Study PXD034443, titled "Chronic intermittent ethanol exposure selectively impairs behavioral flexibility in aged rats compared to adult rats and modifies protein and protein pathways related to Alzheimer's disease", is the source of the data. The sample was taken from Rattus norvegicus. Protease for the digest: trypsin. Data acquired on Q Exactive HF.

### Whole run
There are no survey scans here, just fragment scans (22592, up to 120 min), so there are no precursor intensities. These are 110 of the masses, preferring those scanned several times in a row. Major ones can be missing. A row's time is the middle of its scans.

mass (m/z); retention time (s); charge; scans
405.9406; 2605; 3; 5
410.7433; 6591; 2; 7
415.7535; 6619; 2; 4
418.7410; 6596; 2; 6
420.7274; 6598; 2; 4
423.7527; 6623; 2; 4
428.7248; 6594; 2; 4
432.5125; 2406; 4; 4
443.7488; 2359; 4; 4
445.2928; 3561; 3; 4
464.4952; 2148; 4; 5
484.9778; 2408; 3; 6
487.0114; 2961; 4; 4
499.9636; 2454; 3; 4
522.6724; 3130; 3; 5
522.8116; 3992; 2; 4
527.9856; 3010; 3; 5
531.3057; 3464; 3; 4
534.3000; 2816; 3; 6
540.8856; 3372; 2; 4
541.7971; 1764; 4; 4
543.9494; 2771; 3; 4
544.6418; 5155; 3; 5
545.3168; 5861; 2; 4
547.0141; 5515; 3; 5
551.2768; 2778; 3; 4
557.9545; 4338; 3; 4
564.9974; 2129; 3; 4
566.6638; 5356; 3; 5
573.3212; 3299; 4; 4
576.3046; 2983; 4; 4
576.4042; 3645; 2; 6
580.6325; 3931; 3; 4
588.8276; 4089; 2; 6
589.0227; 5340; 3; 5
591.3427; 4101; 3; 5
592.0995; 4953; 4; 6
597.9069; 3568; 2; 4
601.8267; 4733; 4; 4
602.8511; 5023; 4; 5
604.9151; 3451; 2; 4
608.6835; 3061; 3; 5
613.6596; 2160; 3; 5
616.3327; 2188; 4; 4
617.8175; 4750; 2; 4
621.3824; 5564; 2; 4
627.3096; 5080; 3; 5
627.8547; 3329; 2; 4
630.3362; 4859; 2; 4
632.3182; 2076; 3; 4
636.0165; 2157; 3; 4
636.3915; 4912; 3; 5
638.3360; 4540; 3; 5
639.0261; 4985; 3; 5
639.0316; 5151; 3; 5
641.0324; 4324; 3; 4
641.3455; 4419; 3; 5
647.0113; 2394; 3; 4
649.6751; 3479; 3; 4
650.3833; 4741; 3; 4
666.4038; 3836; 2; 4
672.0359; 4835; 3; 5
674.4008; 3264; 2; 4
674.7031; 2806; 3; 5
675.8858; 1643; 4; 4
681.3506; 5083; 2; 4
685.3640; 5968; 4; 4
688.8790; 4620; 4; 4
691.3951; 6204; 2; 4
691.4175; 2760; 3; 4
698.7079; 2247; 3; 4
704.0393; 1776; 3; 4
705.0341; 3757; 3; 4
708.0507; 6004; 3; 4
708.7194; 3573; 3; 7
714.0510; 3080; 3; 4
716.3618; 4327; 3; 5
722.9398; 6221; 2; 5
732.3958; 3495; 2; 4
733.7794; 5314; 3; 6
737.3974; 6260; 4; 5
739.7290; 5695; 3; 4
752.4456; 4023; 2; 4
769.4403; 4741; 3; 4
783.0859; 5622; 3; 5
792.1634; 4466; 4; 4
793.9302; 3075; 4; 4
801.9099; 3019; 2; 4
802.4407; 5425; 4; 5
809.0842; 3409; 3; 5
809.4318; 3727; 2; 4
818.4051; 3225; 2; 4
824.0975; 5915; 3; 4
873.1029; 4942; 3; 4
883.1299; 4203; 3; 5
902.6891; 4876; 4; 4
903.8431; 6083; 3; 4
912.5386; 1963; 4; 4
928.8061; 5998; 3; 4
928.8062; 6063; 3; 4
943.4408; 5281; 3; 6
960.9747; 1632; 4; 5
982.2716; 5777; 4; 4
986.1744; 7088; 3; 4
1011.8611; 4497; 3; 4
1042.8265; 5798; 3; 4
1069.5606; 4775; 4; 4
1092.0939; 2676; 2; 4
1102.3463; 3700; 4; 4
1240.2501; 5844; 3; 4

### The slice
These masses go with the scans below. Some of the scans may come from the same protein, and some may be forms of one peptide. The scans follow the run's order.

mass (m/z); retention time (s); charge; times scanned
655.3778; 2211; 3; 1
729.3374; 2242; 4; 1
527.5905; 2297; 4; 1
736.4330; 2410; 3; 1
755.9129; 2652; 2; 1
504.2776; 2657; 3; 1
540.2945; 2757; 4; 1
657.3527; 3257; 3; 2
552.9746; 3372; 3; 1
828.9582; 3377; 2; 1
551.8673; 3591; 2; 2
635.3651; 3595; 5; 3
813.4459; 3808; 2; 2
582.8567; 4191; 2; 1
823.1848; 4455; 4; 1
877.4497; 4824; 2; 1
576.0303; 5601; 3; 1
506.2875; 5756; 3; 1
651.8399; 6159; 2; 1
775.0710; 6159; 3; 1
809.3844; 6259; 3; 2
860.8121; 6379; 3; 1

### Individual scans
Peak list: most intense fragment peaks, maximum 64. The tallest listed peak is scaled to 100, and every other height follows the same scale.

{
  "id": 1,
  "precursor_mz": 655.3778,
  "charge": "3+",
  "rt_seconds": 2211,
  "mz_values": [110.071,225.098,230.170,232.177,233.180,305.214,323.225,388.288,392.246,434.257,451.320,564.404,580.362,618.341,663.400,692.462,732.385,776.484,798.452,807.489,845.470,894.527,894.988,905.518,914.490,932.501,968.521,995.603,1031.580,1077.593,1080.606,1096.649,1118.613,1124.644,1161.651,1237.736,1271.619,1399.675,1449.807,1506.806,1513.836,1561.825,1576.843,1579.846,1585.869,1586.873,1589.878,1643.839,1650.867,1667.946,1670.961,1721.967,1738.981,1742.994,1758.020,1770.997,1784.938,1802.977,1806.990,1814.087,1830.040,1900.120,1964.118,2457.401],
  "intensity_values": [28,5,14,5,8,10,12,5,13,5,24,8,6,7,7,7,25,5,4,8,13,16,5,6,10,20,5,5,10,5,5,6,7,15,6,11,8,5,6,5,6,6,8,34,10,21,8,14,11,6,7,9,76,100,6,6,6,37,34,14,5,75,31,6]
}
Peaks accounted for:
whole tag 305.214
b1 434.257
y1 451.320
y2 580.362
y3-CH4SO 663.400
y4-CH4SO 776.484
b3 995.603
a4 1096.649
b4 1124.644
b5 1237.736
b7-CH4SO 1449.807
precursor 1964.118
Leading candidate: (+304.21)-EK(+304.21)EELM(+15.99)EK(+304.21)
Match confidence: 90%
Likely interfering peptide: (+304.21)-SPENISHSDQLK(+304.21) (3+, m/z 655.03): y2 564.404, b3 618.341, y3 692.462, b4 732.385, y4 807.489, b5 845.470, y5 894.527, b6 932.501, y6 1031.580, y7 1118.613, b9 1271.619, b10 1399.675

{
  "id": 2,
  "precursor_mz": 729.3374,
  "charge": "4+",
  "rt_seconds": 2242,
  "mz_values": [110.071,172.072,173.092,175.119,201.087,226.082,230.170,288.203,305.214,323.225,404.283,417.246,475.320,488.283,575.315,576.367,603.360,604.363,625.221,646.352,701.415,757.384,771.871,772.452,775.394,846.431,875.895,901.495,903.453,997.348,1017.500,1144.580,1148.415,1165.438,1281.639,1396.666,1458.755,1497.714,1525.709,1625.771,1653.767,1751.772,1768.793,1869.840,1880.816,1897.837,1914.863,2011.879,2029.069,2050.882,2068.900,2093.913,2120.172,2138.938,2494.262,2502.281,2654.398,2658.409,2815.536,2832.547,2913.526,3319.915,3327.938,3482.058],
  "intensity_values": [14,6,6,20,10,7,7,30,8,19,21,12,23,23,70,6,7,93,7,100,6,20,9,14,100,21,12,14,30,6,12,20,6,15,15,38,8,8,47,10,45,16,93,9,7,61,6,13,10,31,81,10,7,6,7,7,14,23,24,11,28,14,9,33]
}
Peaks accounted for:
imm. H 110.071
int NG 172.072
int AE-CO 173.092
y1 175.119
int AE 201.087
y2 288.203
whole tag 305.214
b1 404.283
y3 417.246
b2 475.320
y4 488.283
y5 575.315
a3 576.367
b3 604.363
y6 646.352
b4 701.415
y7-H2O 757.384
b5 772.452
y7 775.394
y8 846.431
b13-H2O^2+ 875.895
b6 901.495
y9 903.453
y10 1017.500
b8 1144.580
b9 1281.639
b10 1396.666
a11 1497.714
b11 1525.709
a12 1625.771
b12 1653.767
b13-NH3 1751.772
b13 1768.793
a14 1869.840
b14-NH3 1880.816
b14 1897.837
b15 2011.879
b16-H2O 2050.882
b16 2068.900
Leading candidate: (+304.21)-VAEPAENEHDEQDENGAEASAELR
Match confidence: 99%

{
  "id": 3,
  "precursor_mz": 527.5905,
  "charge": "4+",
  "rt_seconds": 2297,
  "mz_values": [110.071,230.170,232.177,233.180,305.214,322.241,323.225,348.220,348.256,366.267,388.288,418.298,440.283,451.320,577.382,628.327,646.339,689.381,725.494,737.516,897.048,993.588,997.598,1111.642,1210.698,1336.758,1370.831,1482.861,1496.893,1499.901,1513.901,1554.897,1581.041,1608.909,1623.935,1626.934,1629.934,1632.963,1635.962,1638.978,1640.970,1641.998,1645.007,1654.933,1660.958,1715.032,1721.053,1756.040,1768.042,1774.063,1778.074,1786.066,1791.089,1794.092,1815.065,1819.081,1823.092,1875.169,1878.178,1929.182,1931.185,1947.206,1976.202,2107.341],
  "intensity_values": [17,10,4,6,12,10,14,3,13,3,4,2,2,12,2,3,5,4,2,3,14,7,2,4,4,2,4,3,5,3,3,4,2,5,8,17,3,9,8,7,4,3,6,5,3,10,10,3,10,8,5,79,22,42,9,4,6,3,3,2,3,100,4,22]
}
Peaks accounted for:
whole tag 305.214
y1 451.320
b1 737.516
b3 997.598
b4 1111.642
y6 1370.831
precursor 2107.341
Leading candidate: (+304.21)-K(+304.21)MENLK(+304.21)K(+304.21)
Match confidence: 90%

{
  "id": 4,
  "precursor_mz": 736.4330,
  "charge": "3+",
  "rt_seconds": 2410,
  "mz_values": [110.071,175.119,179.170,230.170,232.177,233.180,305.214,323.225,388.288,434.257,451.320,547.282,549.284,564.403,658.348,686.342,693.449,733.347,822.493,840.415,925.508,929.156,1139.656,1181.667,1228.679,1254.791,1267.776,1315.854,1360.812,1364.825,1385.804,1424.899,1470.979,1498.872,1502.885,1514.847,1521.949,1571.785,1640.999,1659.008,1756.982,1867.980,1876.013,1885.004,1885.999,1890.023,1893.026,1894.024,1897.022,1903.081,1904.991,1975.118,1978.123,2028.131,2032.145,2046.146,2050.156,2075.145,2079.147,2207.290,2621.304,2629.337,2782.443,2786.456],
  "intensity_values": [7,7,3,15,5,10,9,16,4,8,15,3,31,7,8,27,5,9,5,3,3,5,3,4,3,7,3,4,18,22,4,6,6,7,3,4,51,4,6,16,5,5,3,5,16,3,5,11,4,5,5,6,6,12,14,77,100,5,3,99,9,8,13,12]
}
Peaks accounted for:
imm. H 110.071
whole tag 305.214
b1 434.257
y1 451.320
b2 549.284
y2 564.403
a3 658.348
b3 686.342
y3 693.449
y4 822.493
b5 840.415
y5 1254.791
b7 1385.804
y7 1424.899
b8 1514.847
y8 1521.949
y9-H2O 1640.999
y9 1659.008
b10 1756.982
precursor 2207.290
Leading candidate: (+304.21)-EDHPGIK(+304.21)EELK(+304.21)
Match confidence: 99%

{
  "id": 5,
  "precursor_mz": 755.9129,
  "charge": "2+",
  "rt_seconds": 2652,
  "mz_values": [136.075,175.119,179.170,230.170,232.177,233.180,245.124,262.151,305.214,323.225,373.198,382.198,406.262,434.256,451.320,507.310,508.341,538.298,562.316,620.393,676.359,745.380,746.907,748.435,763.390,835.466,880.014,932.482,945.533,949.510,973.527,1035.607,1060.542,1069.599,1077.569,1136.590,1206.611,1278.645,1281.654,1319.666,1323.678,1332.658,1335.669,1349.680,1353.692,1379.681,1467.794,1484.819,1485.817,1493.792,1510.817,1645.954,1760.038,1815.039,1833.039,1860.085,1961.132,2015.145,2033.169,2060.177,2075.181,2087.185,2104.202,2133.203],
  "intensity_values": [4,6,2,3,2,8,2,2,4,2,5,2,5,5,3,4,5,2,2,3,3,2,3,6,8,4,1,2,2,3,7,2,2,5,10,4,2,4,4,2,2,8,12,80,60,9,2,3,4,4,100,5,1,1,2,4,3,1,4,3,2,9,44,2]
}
Peaks accounted for:
imm. Y 136.075
y1 175.119
y2-NH3 245.124
y2 262.151
whole tag 305.214
a1 406.262
b1 434.256
y4 538.298
b2 562.316
b3 676.359
b4-H2O 745.380
precursor-H2O^2+ 746.907
y6 748.435
b4 763.390
y7 835.466
y8-NH3 932.482
a6 945.533
y8 949.510
b6 973.527
y9-NH3 1060.542
y9 1077.569
b7 1136.590
precursor 1510.817
Leading candidate: (+304.21)-EQNSPIYISR
Match confidence: 99%

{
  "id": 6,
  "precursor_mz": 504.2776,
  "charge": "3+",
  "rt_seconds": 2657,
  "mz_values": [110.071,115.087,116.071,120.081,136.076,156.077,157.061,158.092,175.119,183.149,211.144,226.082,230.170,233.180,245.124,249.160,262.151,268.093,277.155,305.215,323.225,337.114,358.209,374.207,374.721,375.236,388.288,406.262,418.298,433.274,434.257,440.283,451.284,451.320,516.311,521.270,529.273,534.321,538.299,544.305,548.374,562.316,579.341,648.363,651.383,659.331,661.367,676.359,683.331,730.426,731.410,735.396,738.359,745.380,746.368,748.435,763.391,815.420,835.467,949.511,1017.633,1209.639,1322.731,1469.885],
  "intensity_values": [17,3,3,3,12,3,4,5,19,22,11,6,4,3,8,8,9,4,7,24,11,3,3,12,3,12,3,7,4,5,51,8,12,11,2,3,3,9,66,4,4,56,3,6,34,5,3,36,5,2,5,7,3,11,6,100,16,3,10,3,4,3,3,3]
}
Same neutral mass as scan 5, in a different charge state and at about the same time. The peaks in common include that scan's b3, b4, y1, y2, y4, y6, y7 and y8.
Peaks accounted for:
imm. Y 136.076
y1-NH3 158.092
y1 175.119
int PI-CO 183.149
int PI 211.144
y2-NH3 245.124
int IY-CO 249.160
y2 262.151
int IY 277.155
whole tag 305.215
y3-NH3 358.209
int PIY 374.207
y6^2+ 374.721
y3 375.236
a1 406.262
b1 434.257
y4-NH3 521.270
a2 534.321
y4 538.299
b2-H2O 544.305
b2 562.316
a3 648.363
y5 651.383
b3-NH3 659.331
b3 676.359
y6-H2O 730.426
y6-NH3 731.410
a4 735.396
b4-H2O 745.380
b4-NH3 746.368
y6 748.435
b4 763.391
y7 835.467
y8 949.511
Leading candidate: (+304.21)-EQNSPIYISR
Match confidence: 99%

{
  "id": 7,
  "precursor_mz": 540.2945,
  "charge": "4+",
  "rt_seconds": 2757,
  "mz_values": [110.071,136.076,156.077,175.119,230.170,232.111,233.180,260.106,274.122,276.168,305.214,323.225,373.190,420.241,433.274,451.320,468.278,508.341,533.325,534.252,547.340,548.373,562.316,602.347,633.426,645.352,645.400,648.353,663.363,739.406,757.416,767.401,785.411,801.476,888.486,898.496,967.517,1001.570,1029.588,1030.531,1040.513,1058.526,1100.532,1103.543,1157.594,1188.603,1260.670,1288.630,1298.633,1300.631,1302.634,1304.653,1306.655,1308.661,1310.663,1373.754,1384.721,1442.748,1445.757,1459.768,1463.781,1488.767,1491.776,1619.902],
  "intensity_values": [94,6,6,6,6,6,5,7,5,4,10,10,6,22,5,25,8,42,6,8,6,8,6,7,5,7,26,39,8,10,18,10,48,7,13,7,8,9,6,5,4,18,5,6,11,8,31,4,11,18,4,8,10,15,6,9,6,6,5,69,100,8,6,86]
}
Peaks accounted for:
imm. H 110.071
int C(+57.02)V-CO 232.111
int C(+57.02)V 260.106
int IC(+57.02) 274.122
whole tag 305.214
int IC(+57.02)V 373.190
b1 420.241
y1 451.320
y2 508.341
b2 533.325
y3 645.400
b3 648.353
y4-NH3 757.416
b4-H2O 767.401
b4 785.411
y5 888.486
b5 898.496
y6 1001.570
a6 1030.531
b6-H2O 1040.513
b6 1058.526
b7 1157.594
y8 1260.670
y9 1373.754
b9 1384.721
Leading candidate: (+304.21)-DLN(+0.98)HIC(+57.02)VINEHGK(+304.21)
Match confidence: 99%

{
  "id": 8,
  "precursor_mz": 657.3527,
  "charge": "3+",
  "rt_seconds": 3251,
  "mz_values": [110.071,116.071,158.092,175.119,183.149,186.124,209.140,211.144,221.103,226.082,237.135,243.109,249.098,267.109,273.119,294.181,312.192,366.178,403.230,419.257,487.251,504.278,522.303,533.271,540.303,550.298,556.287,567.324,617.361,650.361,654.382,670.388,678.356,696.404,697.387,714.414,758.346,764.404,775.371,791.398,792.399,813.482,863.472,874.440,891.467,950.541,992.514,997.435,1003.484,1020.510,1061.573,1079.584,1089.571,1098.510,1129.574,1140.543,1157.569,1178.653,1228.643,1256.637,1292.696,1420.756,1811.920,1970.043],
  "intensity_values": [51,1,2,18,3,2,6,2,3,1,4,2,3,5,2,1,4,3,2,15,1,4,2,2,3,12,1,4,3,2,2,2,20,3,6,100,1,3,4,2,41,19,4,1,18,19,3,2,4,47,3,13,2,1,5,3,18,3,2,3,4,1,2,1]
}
Peaks accounted for:
imm. H 110.071
y1-NH3 158.092
y1 175.119
int PL-CO 183.149
int HV-CO 209.140
int PL 211.144
int HV 237.135
int QN 243.109
int EH-H2O 249.098
int EH 267.109
y2-NH3 273.119
int PLT-H2O 294.181
int PLT 312.192
int VEH 366.178
y3 403.230
b1 419.257
y4-NH3 487.251
y4 504.278
a2 522.303
b2-NH3 533.271
int PLTLD 540.303
b2 550.298
y5 617.361
a3 650.361
b3 678.356
y6-H2O 696.404
y6-NH3 697.387
y6 714.414
a4 764.404
b4-NH3 775.371
b4 792.399
y7 813.482
a5 863.472
b5-NH3 874.440
b5 891.467
y8 950.541
a6 992.514
b6-NH3 1003.484
b6 1020.510
y9-H2O 1061.573
y9 1079.584
a7 1129.574
b7-NH3 1140.543
b7 1157.569
y10 1178.653
a8 1228.643
b8 1256.637
y11 1292.696
y12 1420.756
precursor 1970.043
Leading candidate: (+304.21)-NMQNVEHVPLTLDR
Match confidence: 99%

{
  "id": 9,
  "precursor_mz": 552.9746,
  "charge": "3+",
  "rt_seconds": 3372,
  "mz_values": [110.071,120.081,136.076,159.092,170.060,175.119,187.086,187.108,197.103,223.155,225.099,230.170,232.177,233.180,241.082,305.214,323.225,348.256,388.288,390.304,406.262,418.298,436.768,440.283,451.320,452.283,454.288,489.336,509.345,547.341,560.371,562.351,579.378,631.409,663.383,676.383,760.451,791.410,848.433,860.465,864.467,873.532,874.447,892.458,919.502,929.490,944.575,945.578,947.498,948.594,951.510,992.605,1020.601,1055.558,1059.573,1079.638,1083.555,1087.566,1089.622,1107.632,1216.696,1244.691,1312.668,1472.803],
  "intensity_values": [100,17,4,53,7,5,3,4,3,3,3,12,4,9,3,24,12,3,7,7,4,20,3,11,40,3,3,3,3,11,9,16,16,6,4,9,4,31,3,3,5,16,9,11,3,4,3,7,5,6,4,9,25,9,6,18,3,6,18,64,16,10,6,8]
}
Peaks accounted for:
imm. W 159.092
whole tag 305.214
a1 390.304
b1 418.298
y1 451.320
b2 547.341
y2-NH3 562.351
y2 579.378
b3 676.383
b4 791.410
a5 864.467
b5-H2O 874.447
b5 892.458
Leading candidate: (+304.21)-IEEDTWQK(+304.21)
Match confidence: 99%

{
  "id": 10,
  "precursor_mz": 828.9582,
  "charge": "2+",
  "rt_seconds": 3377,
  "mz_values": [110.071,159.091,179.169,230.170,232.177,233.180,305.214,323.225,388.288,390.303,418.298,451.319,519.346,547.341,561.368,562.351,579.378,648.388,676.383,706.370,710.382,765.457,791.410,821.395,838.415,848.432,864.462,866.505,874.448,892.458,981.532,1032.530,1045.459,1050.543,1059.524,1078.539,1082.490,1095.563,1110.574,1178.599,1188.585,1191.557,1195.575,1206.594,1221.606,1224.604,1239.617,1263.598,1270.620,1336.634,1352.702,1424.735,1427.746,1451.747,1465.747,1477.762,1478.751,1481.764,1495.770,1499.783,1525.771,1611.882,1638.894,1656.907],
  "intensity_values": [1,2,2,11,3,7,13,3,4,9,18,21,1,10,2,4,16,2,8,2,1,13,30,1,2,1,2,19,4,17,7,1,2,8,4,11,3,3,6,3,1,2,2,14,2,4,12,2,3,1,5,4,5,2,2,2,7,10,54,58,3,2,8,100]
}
Same neutral mass as scan 9, in a different charge state and at about the same time. The peaks in common include that scan's b1, b2, b3, b4, b5, y1 and y2.
Peaks accounted for:
imm. W 159.091
whole tag 305.214
a1 390.303
b1 418.298
y1 451.319
a2 519.346
b2 547.341
y2-H2O 561.368
y2-NH3 562.351
y2 579.378
a3 648.388
b3 676.383
y3 765.457
b4 791.410
a5 864.462
y4 866.505
b5-H2O 874.448
b5 892.458
y5 981.532
a6 1050.543
b6 1078.539
y6 1110.574
a7 1178.599
b7-H2O 1188.585
b7 1206.594
y7-H2O 1221.606
y7 1239.617
precursor 1656.907
Leading candidate: (+304.21)-IEEDTWQK(+304.21)
Match confidence: 99%

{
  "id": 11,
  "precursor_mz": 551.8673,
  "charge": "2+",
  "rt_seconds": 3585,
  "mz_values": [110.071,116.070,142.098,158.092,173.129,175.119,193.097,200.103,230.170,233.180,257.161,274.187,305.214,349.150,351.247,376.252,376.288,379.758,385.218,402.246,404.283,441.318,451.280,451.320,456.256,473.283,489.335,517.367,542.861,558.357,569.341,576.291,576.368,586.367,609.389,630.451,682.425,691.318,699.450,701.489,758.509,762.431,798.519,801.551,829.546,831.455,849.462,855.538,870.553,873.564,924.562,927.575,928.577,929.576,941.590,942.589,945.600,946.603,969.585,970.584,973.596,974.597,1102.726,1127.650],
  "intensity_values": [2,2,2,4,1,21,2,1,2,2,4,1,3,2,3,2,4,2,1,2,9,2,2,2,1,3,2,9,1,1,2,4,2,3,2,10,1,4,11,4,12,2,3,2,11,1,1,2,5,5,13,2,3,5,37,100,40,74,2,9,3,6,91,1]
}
Peaks accounted for:
y1-NH3 158.092
y1 175.119
int AGA 200.103
y2-NH3 257.161
y2 274.187
whole tag 305.214
a1 376.288
y4-NH3 385.218
y4 402.246
b1 404.283
y5-NH3 456.256
y5 473.283
b2 517.367
precursor-H2O^2+ 542.861
y6-NH3 569.341
y6 586.367
b3 630.451
y7-NH3 682.425
y7 699.450
b4 701.489
b5 758.509
a6 801.551
b6 829.546
precursor 1102.726
Leading candidate: (+304.21)-VLLAGAVR
Match confidence: 99%

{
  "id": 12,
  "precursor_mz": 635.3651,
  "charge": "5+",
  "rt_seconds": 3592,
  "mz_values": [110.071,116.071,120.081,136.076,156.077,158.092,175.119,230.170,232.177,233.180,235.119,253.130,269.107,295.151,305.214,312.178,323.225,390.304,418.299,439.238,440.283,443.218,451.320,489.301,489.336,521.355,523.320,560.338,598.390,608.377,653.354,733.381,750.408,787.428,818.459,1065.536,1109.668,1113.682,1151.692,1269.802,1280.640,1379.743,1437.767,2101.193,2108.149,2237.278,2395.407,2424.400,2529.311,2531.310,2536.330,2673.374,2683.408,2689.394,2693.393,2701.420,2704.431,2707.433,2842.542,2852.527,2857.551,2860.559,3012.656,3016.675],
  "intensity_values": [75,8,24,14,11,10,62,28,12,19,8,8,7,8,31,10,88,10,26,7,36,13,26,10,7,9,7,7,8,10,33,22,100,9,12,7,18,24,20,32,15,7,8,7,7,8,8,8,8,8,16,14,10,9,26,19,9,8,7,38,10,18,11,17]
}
Peaks accounted for: no assignments
Leading candidate: none found

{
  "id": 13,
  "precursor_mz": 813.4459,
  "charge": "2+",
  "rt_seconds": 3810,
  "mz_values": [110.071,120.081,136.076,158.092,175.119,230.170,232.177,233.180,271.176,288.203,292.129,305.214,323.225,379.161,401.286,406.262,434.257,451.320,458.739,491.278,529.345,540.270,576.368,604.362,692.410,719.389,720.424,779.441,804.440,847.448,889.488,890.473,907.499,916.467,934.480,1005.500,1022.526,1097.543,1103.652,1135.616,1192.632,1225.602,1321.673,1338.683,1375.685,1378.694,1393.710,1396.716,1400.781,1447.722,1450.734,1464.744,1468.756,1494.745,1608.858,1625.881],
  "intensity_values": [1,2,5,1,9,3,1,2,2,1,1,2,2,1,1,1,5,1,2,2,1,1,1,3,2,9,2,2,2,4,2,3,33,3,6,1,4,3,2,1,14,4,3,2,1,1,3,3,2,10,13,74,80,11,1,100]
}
Peaks accounted for:
imm. Y 136.076
y1-NH3 158.092
y1 175.119
y2-NH3 271.176
y2 288.203
whole tag 305.214
int QSY 379.161
y3 401.286
a1 406.262
b1 434.257
b2 491.278
y4 529.345
a3 576.368
b3 604.362
y5 692.410
b4 719.389
y6 779.441
precursor-H2O^2+ 804.440
b5 847.448
y7-H2O 889.488
y7-NH3 890.473
y7 907.499
b6-H2O 916.467
b6 934.480
y8-NH3 1005.500
y8 1022.526
b7 1097.543
y9 1135.616
y10 1192.632
b8 1225.602
b9 1338.683
precursor 1625.881
Leading candidate: (+304.21)-EGIDQSYQLLR
Match confidence: 99%

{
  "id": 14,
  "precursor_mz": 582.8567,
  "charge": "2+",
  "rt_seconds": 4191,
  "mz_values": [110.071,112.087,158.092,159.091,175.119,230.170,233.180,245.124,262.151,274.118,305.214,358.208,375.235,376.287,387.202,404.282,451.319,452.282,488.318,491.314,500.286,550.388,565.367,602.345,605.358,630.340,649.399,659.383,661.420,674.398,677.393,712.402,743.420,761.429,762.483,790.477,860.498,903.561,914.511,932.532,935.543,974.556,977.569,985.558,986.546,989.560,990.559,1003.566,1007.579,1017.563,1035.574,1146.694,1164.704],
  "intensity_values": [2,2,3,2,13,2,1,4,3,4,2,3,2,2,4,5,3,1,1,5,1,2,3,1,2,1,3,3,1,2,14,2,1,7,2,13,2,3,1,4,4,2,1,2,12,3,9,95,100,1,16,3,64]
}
Peaks accounted for:
imm. R-NH3 112.087
y1-NH3 158.092
imm. W 159.091
y1 175.119
y2-NH3 245.124
y2 262.151
whole tag 305.214
y3-NH3 358.208
y3 375.235
a1 376.287
int SWI 387.202
b1 404.282
y4 488.318
b2 491.314
int SWII 500.286
a3 649.399
b3-H2O 659.383
y5 674.398
b3 677.393
y6-H2O 743.420
y6 761.429
a4 762.483
b4 790.477
b5 903.561
precursor 1164.704
Leading candidate: (+304.21)-VSWIISR
Match confidence: 99%

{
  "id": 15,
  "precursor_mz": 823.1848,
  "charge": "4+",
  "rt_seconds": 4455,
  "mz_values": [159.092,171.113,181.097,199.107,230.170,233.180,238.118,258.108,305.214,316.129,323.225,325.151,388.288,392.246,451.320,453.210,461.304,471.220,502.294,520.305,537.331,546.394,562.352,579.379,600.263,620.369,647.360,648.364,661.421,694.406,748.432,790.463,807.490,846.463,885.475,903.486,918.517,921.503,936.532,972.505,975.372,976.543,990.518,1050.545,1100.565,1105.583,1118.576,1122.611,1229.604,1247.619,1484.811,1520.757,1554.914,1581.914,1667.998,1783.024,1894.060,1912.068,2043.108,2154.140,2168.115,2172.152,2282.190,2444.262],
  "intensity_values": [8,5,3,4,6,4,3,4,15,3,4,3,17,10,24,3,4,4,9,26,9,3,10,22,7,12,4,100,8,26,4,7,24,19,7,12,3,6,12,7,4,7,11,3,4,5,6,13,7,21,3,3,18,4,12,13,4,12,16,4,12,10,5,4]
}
Peaks accounted for:
imm. W 159.092
int PT-CO 171.113
int PT-H2O 181.097
int PT 199.107
int QE 258.108
whole tag 305.214
int WE 316.129
b1 392.246
y1 451.320
int PTGSQ 471.220
b2-H2O 502.294
b2 520.305
int LK(+304.21) 546.394
y2-NH3 562.352
y2 579.379
int PTGSQE 600.263
a3 620.369
b3 648.364
int DLK(+304.21) 661.421
y3 694.406
int K(+304.21)WE 748.432
y4-NH3 790.463
y4 807.490
b5 846.463
b6-H2O 885.475
b6 903.486
y5-H2O 918.517
y5 936.532
b7-H2O 972.505
b7 990.518
b8-H2O 1100.565
y6-NH3 1105.583
b8 1118.576
y6 1122.611
b9-H2O 1229.604
b9 1247.619
y7 1554.914
y8 1667.998
y9 1783.024
y10-H2O 1894.060
y10 1912.068
y11 2043.108
y12-H2O 2154.140
b14 2168.115
y12 2172.152
y13-H2O 2282.190
y15 2444.262
Leading candidate: (+304.21)-SQQPTGSQEMEDLK(+304.21)WELDQK(+304.21)
Match confidence: 99%

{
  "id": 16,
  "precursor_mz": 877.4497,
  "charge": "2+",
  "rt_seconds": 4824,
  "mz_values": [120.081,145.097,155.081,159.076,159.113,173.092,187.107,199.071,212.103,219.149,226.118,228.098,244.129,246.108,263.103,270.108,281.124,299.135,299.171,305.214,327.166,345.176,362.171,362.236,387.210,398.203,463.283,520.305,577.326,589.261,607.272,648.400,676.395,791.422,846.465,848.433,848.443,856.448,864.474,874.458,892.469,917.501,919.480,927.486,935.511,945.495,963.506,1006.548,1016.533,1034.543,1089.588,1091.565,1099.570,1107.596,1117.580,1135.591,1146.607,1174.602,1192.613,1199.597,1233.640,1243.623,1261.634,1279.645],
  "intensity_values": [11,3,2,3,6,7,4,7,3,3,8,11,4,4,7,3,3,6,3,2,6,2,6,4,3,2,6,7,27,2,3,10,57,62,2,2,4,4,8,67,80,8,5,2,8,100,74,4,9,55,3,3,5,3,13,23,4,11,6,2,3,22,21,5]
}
Peaks accounted for: no assignments
Leading candidate: no confident match

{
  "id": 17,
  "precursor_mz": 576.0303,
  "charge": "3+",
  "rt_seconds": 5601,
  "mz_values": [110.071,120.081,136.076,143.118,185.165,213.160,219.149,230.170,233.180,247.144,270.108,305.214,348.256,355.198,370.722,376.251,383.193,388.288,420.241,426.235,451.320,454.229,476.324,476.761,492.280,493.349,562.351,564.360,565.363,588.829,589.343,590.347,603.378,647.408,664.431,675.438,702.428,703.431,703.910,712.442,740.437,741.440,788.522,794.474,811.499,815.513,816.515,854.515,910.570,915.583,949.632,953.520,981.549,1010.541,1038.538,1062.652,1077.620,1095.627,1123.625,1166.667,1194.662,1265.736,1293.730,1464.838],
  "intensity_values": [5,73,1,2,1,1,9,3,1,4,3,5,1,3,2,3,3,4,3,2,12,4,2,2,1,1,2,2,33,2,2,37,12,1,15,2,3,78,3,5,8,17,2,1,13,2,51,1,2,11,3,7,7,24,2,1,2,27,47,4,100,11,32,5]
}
Peaks accounted for:
imm. F 120.081
int VL-CO 185.165
int VL 213.160
int VF-CO 219.149
int VF 247.144
whole tag 305.214
b1 420.241
y1 451.320
a3 562.351
y2 565.363
b3 590.347
y3-NH3 647.408
y3 664.431
a4 675.438
b4 703.431
a5 788.522
y4-NH3 794.474
y4 811.499
b5 816.515
y5 910.570
b6 915.583
b7 1062.652
Leading candidate: (+304.21)-DAVLLVFVNK(+304.21)
Match confidence: 99%

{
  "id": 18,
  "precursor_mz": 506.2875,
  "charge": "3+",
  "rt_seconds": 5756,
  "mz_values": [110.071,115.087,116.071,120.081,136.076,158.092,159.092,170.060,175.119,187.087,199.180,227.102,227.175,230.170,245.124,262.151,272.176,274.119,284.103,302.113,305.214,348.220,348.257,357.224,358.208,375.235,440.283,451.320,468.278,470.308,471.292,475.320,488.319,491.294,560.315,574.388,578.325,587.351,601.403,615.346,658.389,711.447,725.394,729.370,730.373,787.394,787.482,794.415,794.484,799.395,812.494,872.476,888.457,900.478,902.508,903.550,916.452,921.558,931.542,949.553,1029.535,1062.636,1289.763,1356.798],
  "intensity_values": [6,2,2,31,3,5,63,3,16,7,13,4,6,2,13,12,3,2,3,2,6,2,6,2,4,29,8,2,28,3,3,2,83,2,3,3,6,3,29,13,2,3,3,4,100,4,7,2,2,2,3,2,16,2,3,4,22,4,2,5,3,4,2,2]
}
Peaks accounted for:
imm. F 120.081
imm. Y 136.076
y1-NH3 158.092
imm. W 159.092
y1 175.119
int IL-CO 199.180
int IL 227.175
y2-NH3 245.124
y2 262.151
int DW-CO 274.119
int DW 302.113
whole tag 305.214
y3-H2O 357.224
y3-NH3 358.208
y3 375.235
a1 440.283
b1 468.278
y4-H2O 470.308
y4-NH3 471.292
y4 488.319
a2 587.351
y5 601.403
b2 615.346
b3 730.373
y6 787.482
a4 888.457
y7 902.508
b4 916.452
b5 1029.535
Leading candidate: (+304.21)-YFDWILISR
Match confidence: 99%

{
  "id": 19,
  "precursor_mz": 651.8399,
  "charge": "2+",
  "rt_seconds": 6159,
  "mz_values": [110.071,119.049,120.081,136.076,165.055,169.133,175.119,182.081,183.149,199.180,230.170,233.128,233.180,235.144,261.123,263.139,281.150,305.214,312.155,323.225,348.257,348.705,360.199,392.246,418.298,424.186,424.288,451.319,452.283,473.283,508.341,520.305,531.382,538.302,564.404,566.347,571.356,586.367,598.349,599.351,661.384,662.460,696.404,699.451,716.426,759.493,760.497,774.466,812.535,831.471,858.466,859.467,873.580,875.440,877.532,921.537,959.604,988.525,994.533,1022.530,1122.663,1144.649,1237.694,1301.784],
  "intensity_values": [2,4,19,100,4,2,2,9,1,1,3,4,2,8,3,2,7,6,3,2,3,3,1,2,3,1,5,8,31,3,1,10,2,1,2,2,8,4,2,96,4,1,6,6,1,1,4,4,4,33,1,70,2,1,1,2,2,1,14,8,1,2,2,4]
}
Peaks accounted for:
imm. F 120.081
imm. Y 136.076
y1 182.081
int PY-CO 233.128
int PY 261.123
y2-H2O 263.139
y2 281.150
whole tag 305.214
int PYY 424.186
a1 424.288
b1 452.283
a2 571.356
b2 599.351
b3 696.404
a4 831.471
b4 859.467
a5 994.533
b5 1022.530
Leading candidate: (+304.21)-FFPYYVY
Match confidence: 98%

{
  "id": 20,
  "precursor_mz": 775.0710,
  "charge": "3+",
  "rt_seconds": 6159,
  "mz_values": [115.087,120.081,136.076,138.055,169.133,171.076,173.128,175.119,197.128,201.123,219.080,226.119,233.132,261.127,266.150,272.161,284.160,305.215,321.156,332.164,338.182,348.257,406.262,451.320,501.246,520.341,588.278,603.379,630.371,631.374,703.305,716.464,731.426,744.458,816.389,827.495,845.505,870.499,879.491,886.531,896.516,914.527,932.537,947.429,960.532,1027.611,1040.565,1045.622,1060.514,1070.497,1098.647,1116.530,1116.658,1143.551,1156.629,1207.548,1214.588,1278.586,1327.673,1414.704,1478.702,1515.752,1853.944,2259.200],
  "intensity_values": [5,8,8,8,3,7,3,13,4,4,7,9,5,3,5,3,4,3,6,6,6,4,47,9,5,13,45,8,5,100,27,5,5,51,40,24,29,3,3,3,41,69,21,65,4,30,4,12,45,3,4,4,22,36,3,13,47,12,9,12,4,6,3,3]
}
Peaks accounted for:
imm. Y 136.076
int SL-CO 173.128
y1 175.119
int SL 201.123
int AM(+15.99) 219.080
int PQ 226.119
int M(+15.99)L-CO 233.132
int M(+15.99)L 261.127
int SLA 272.161
whole tag 305.215
y2-NH3 321.156
int LAM(+15.99) 332.164
y2 338.182
b1 406.262
y3 501.246
y4 588.278
a3 603.379
b3 631.374
y5 703.305
a4 716.464
b4 744.458
y6 816.389
b5-H2O 827.495
b5 845.505
b6-H2O 914.527
b6 932.537
y7 947.429
b7-H2O 1027.611
b7 1045.622
y8 1060.514
b8-H2O 1098.647
b8 1116.658
y9-CH4SO 1143.551
y9 1207.548
y10-CH4SO 1214.588
y10 1278.586
y11-CH4SO 1327.673
y12-CH4SO 1414.704
y12 1478.702
y13-CH4SO 1515.752
y16-CH4SO 1853.944
Leading candidate: (+304.21)-TPQLTSLAM(+15.99)LMLDSYYR
Match confidence: 99%

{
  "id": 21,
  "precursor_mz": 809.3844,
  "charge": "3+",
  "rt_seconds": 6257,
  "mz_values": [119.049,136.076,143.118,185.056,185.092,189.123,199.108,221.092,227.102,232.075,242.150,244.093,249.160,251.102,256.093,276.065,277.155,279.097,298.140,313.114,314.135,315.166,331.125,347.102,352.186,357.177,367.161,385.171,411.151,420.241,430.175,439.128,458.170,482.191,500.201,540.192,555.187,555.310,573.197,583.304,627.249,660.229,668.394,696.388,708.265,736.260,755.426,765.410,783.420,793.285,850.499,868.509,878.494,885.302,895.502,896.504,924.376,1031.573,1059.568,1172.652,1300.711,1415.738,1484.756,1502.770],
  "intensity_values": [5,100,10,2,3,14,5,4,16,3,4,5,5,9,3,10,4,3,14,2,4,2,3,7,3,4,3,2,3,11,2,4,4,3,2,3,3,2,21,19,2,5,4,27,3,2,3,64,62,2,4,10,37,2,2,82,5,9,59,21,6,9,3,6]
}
Peaks accounted for:
imm. Y 136.076
int SP 185.092
y2 189.123
int PE-CO 199.108
int YG 221.092
int PE 227.102
int AC(+57.02) 232.075
int LQ 242.150
int QD 244.093
int YL-CO 249.160
int DY-CO 251.102
int C(+57.02)D 276.065
int YL 277.155
int DY 279.097
int PEA 298.140
int QDS-H2O 313.114
int SPE 314.135
int QDS 331.125
int AC(+57.02)D 347.102
y3 352.186
int LQD 357.177
int SPEA 385.171
b1 420.241
int C(+57.02)DY 439.128
int PEAC(+57.02) 458.170
a2 555.310
int PEAC(+57.02)D 573.197
b2 583.304
y5 627.249
a3 668.394
b3 696.388
int PEAC(+57.02)DY 736.260
a4 755.426
b4-H2O 765.410
b4 783.420
a5 868.509
b5-H2O 878.494
b5 896.504
y8 924.376
a6 1031.573
b6 1059.568
b7 1172.652
b8 1300.711
b9 1415.738
b10-H2O 1484.756
b10 1502.770
Leading candidate: (+304.21)-DYLSLYLQDSPEAC(+57.02)DYGL
Match confidence: 99%

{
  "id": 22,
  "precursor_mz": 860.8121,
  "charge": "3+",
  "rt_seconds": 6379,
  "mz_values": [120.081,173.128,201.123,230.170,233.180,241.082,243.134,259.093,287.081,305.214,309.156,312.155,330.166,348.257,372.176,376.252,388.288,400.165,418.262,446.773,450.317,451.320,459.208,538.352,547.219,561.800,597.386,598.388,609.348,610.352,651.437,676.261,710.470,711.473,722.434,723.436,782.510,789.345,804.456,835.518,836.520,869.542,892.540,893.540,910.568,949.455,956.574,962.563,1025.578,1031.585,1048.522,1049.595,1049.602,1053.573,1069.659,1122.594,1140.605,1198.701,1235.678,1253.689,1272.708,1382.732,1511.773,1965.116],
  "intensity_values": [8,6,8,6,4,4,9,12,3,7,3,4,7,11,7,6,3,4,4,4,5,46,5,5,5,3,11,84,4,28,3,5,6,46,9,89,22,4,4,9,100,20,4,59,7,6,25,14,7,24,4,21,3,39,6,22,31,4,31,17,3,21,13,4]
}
Peaks accounted for:
imm. F 120.081
int SL-CO 173.128
int SL 201.123
int EE-H2O 241.082
int LE 243.134
int EE 259.093
whole tag 305.214
int SLE-H2O 312.155
int SLE 330.166
a1 348.257
int LEE 372.176
b1 376.252
y1 451.320
int SLEE 459.208
y2 598.388
b3 610.352
y3 711.473
b4 723.436
y4 782.510
b5 836.520
y5 869.542
b6 893.540
y6 956.574
a7 1025.578
b7 1053.573
y7 1069.659
b8-H2O 1122.594
b8 1140.605
y8 1198.701
b9-H2O 1235.678
b9 1253.689
b10 1382.732
b11 1511.773
Leading candidate: (+304.21)-AAYLLGC(+57.02)SLEELSSAIFK(+304.21)
Match confidence: 99%

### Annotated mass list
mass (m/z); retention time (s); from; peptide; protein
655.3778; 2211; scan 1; (+304.21)-EK(+304.21)EELM(+15.99)EK(+304.21); Msn
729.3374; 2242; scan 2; (+304.21)-VAEPAENEHDEQDENGAEASAELR; Msn
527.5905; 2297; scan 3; (+304.21)-K(+304.21)MENLK(+304.21)K(+304.21); Fgd4
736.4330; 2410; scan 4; (+304.21)-EDHPGIK(+304.21)EELK(+304.21); Gsto1
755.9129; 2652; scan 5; (+304.21)-EQNSPIYISR; Lin7a (or a close relative)
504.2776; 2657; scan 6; (+304.21)-EQNSPIYISR; Lin7a (or a close relative)
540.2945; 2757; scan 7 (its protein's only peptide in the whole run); (+304.21)-DLN(+0.98)HIC(+57.02)VINEHGK(+304.21); Prtfdc1 (rests on one peptide)
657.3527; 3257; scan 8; (+304.21)-NMQNVEHVPLTLDR; Psmb1
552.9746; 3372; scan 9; (+304.21)-IEEDTWQK(+304.21); Kcnma1
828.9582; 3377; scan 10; (+304.21)-IEEDTWQK(+304.21); Kcnma1
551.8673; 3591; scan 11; (+304.21)-VLLAGAVR; Mtmr1
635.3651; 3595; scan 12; not assigned; -
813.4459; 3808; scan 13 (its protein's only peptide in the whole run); (+304.21)-EGIDQSYQLLR; Fbxo21 (rests on one peptide)
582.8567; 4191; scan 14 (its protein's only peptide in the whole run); (+304.21)-VSWIISR; Reep1 (rests on one peptide)
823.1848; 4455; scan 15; (+304.21)-SQQPTGSQEMEDLK(+304.21)WELDQK(+304.21); Golga3
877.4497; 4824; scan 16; not assigned; -
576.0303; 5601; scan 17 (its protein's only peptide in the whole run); (+304.21)-DAVLLVFVNK(+304.21); Arf2 (rests on one peptide)
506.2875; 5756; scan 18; (+304.21)-YFDWILISR; Sacm1l
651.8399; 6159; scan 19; (+304.21)-FFPYYVY; Psmb1
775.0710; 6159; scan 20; (+304.21)-TPQLTSLAM(+15.99)LMLDSYYR; Mtmr1
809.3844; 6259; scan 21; (+304.21)-DYLSLYLQDSPEAC(+57.02)DYGL; Gsto1
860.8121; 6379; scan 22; (+304.21)-AAYLLGC(+57.02)SLEELSSAIFK(+304.21); Myo18a

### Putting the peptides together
- Scans 1 and 2: 2 peptides of Moesin (Msn, O35763). These scans cover residues 343-350 and 472-495 of its 577 residues.
- Scans 4 and 21: 2 peptides of Glutathione S-transferase omega-1 (Gsto1, Q9Z339). These scans cover residues 137-147 and 224-241 of its 241 residues.
- Scans 8 and 19: 2 peptides of Proteasome subunit beta type-1 (Psmb1, P18421). These scans cover residues 128-134 and 184-197 of its 240 residues.
- Scans 11 and 20: 2 peptides of phosphatidylinositol-3,5-bisphosphate 3-phosphatase (Mtmr1, A0A8I5Y1D5). These scans cover residues 439-446 and 469-485 of its 689 residues.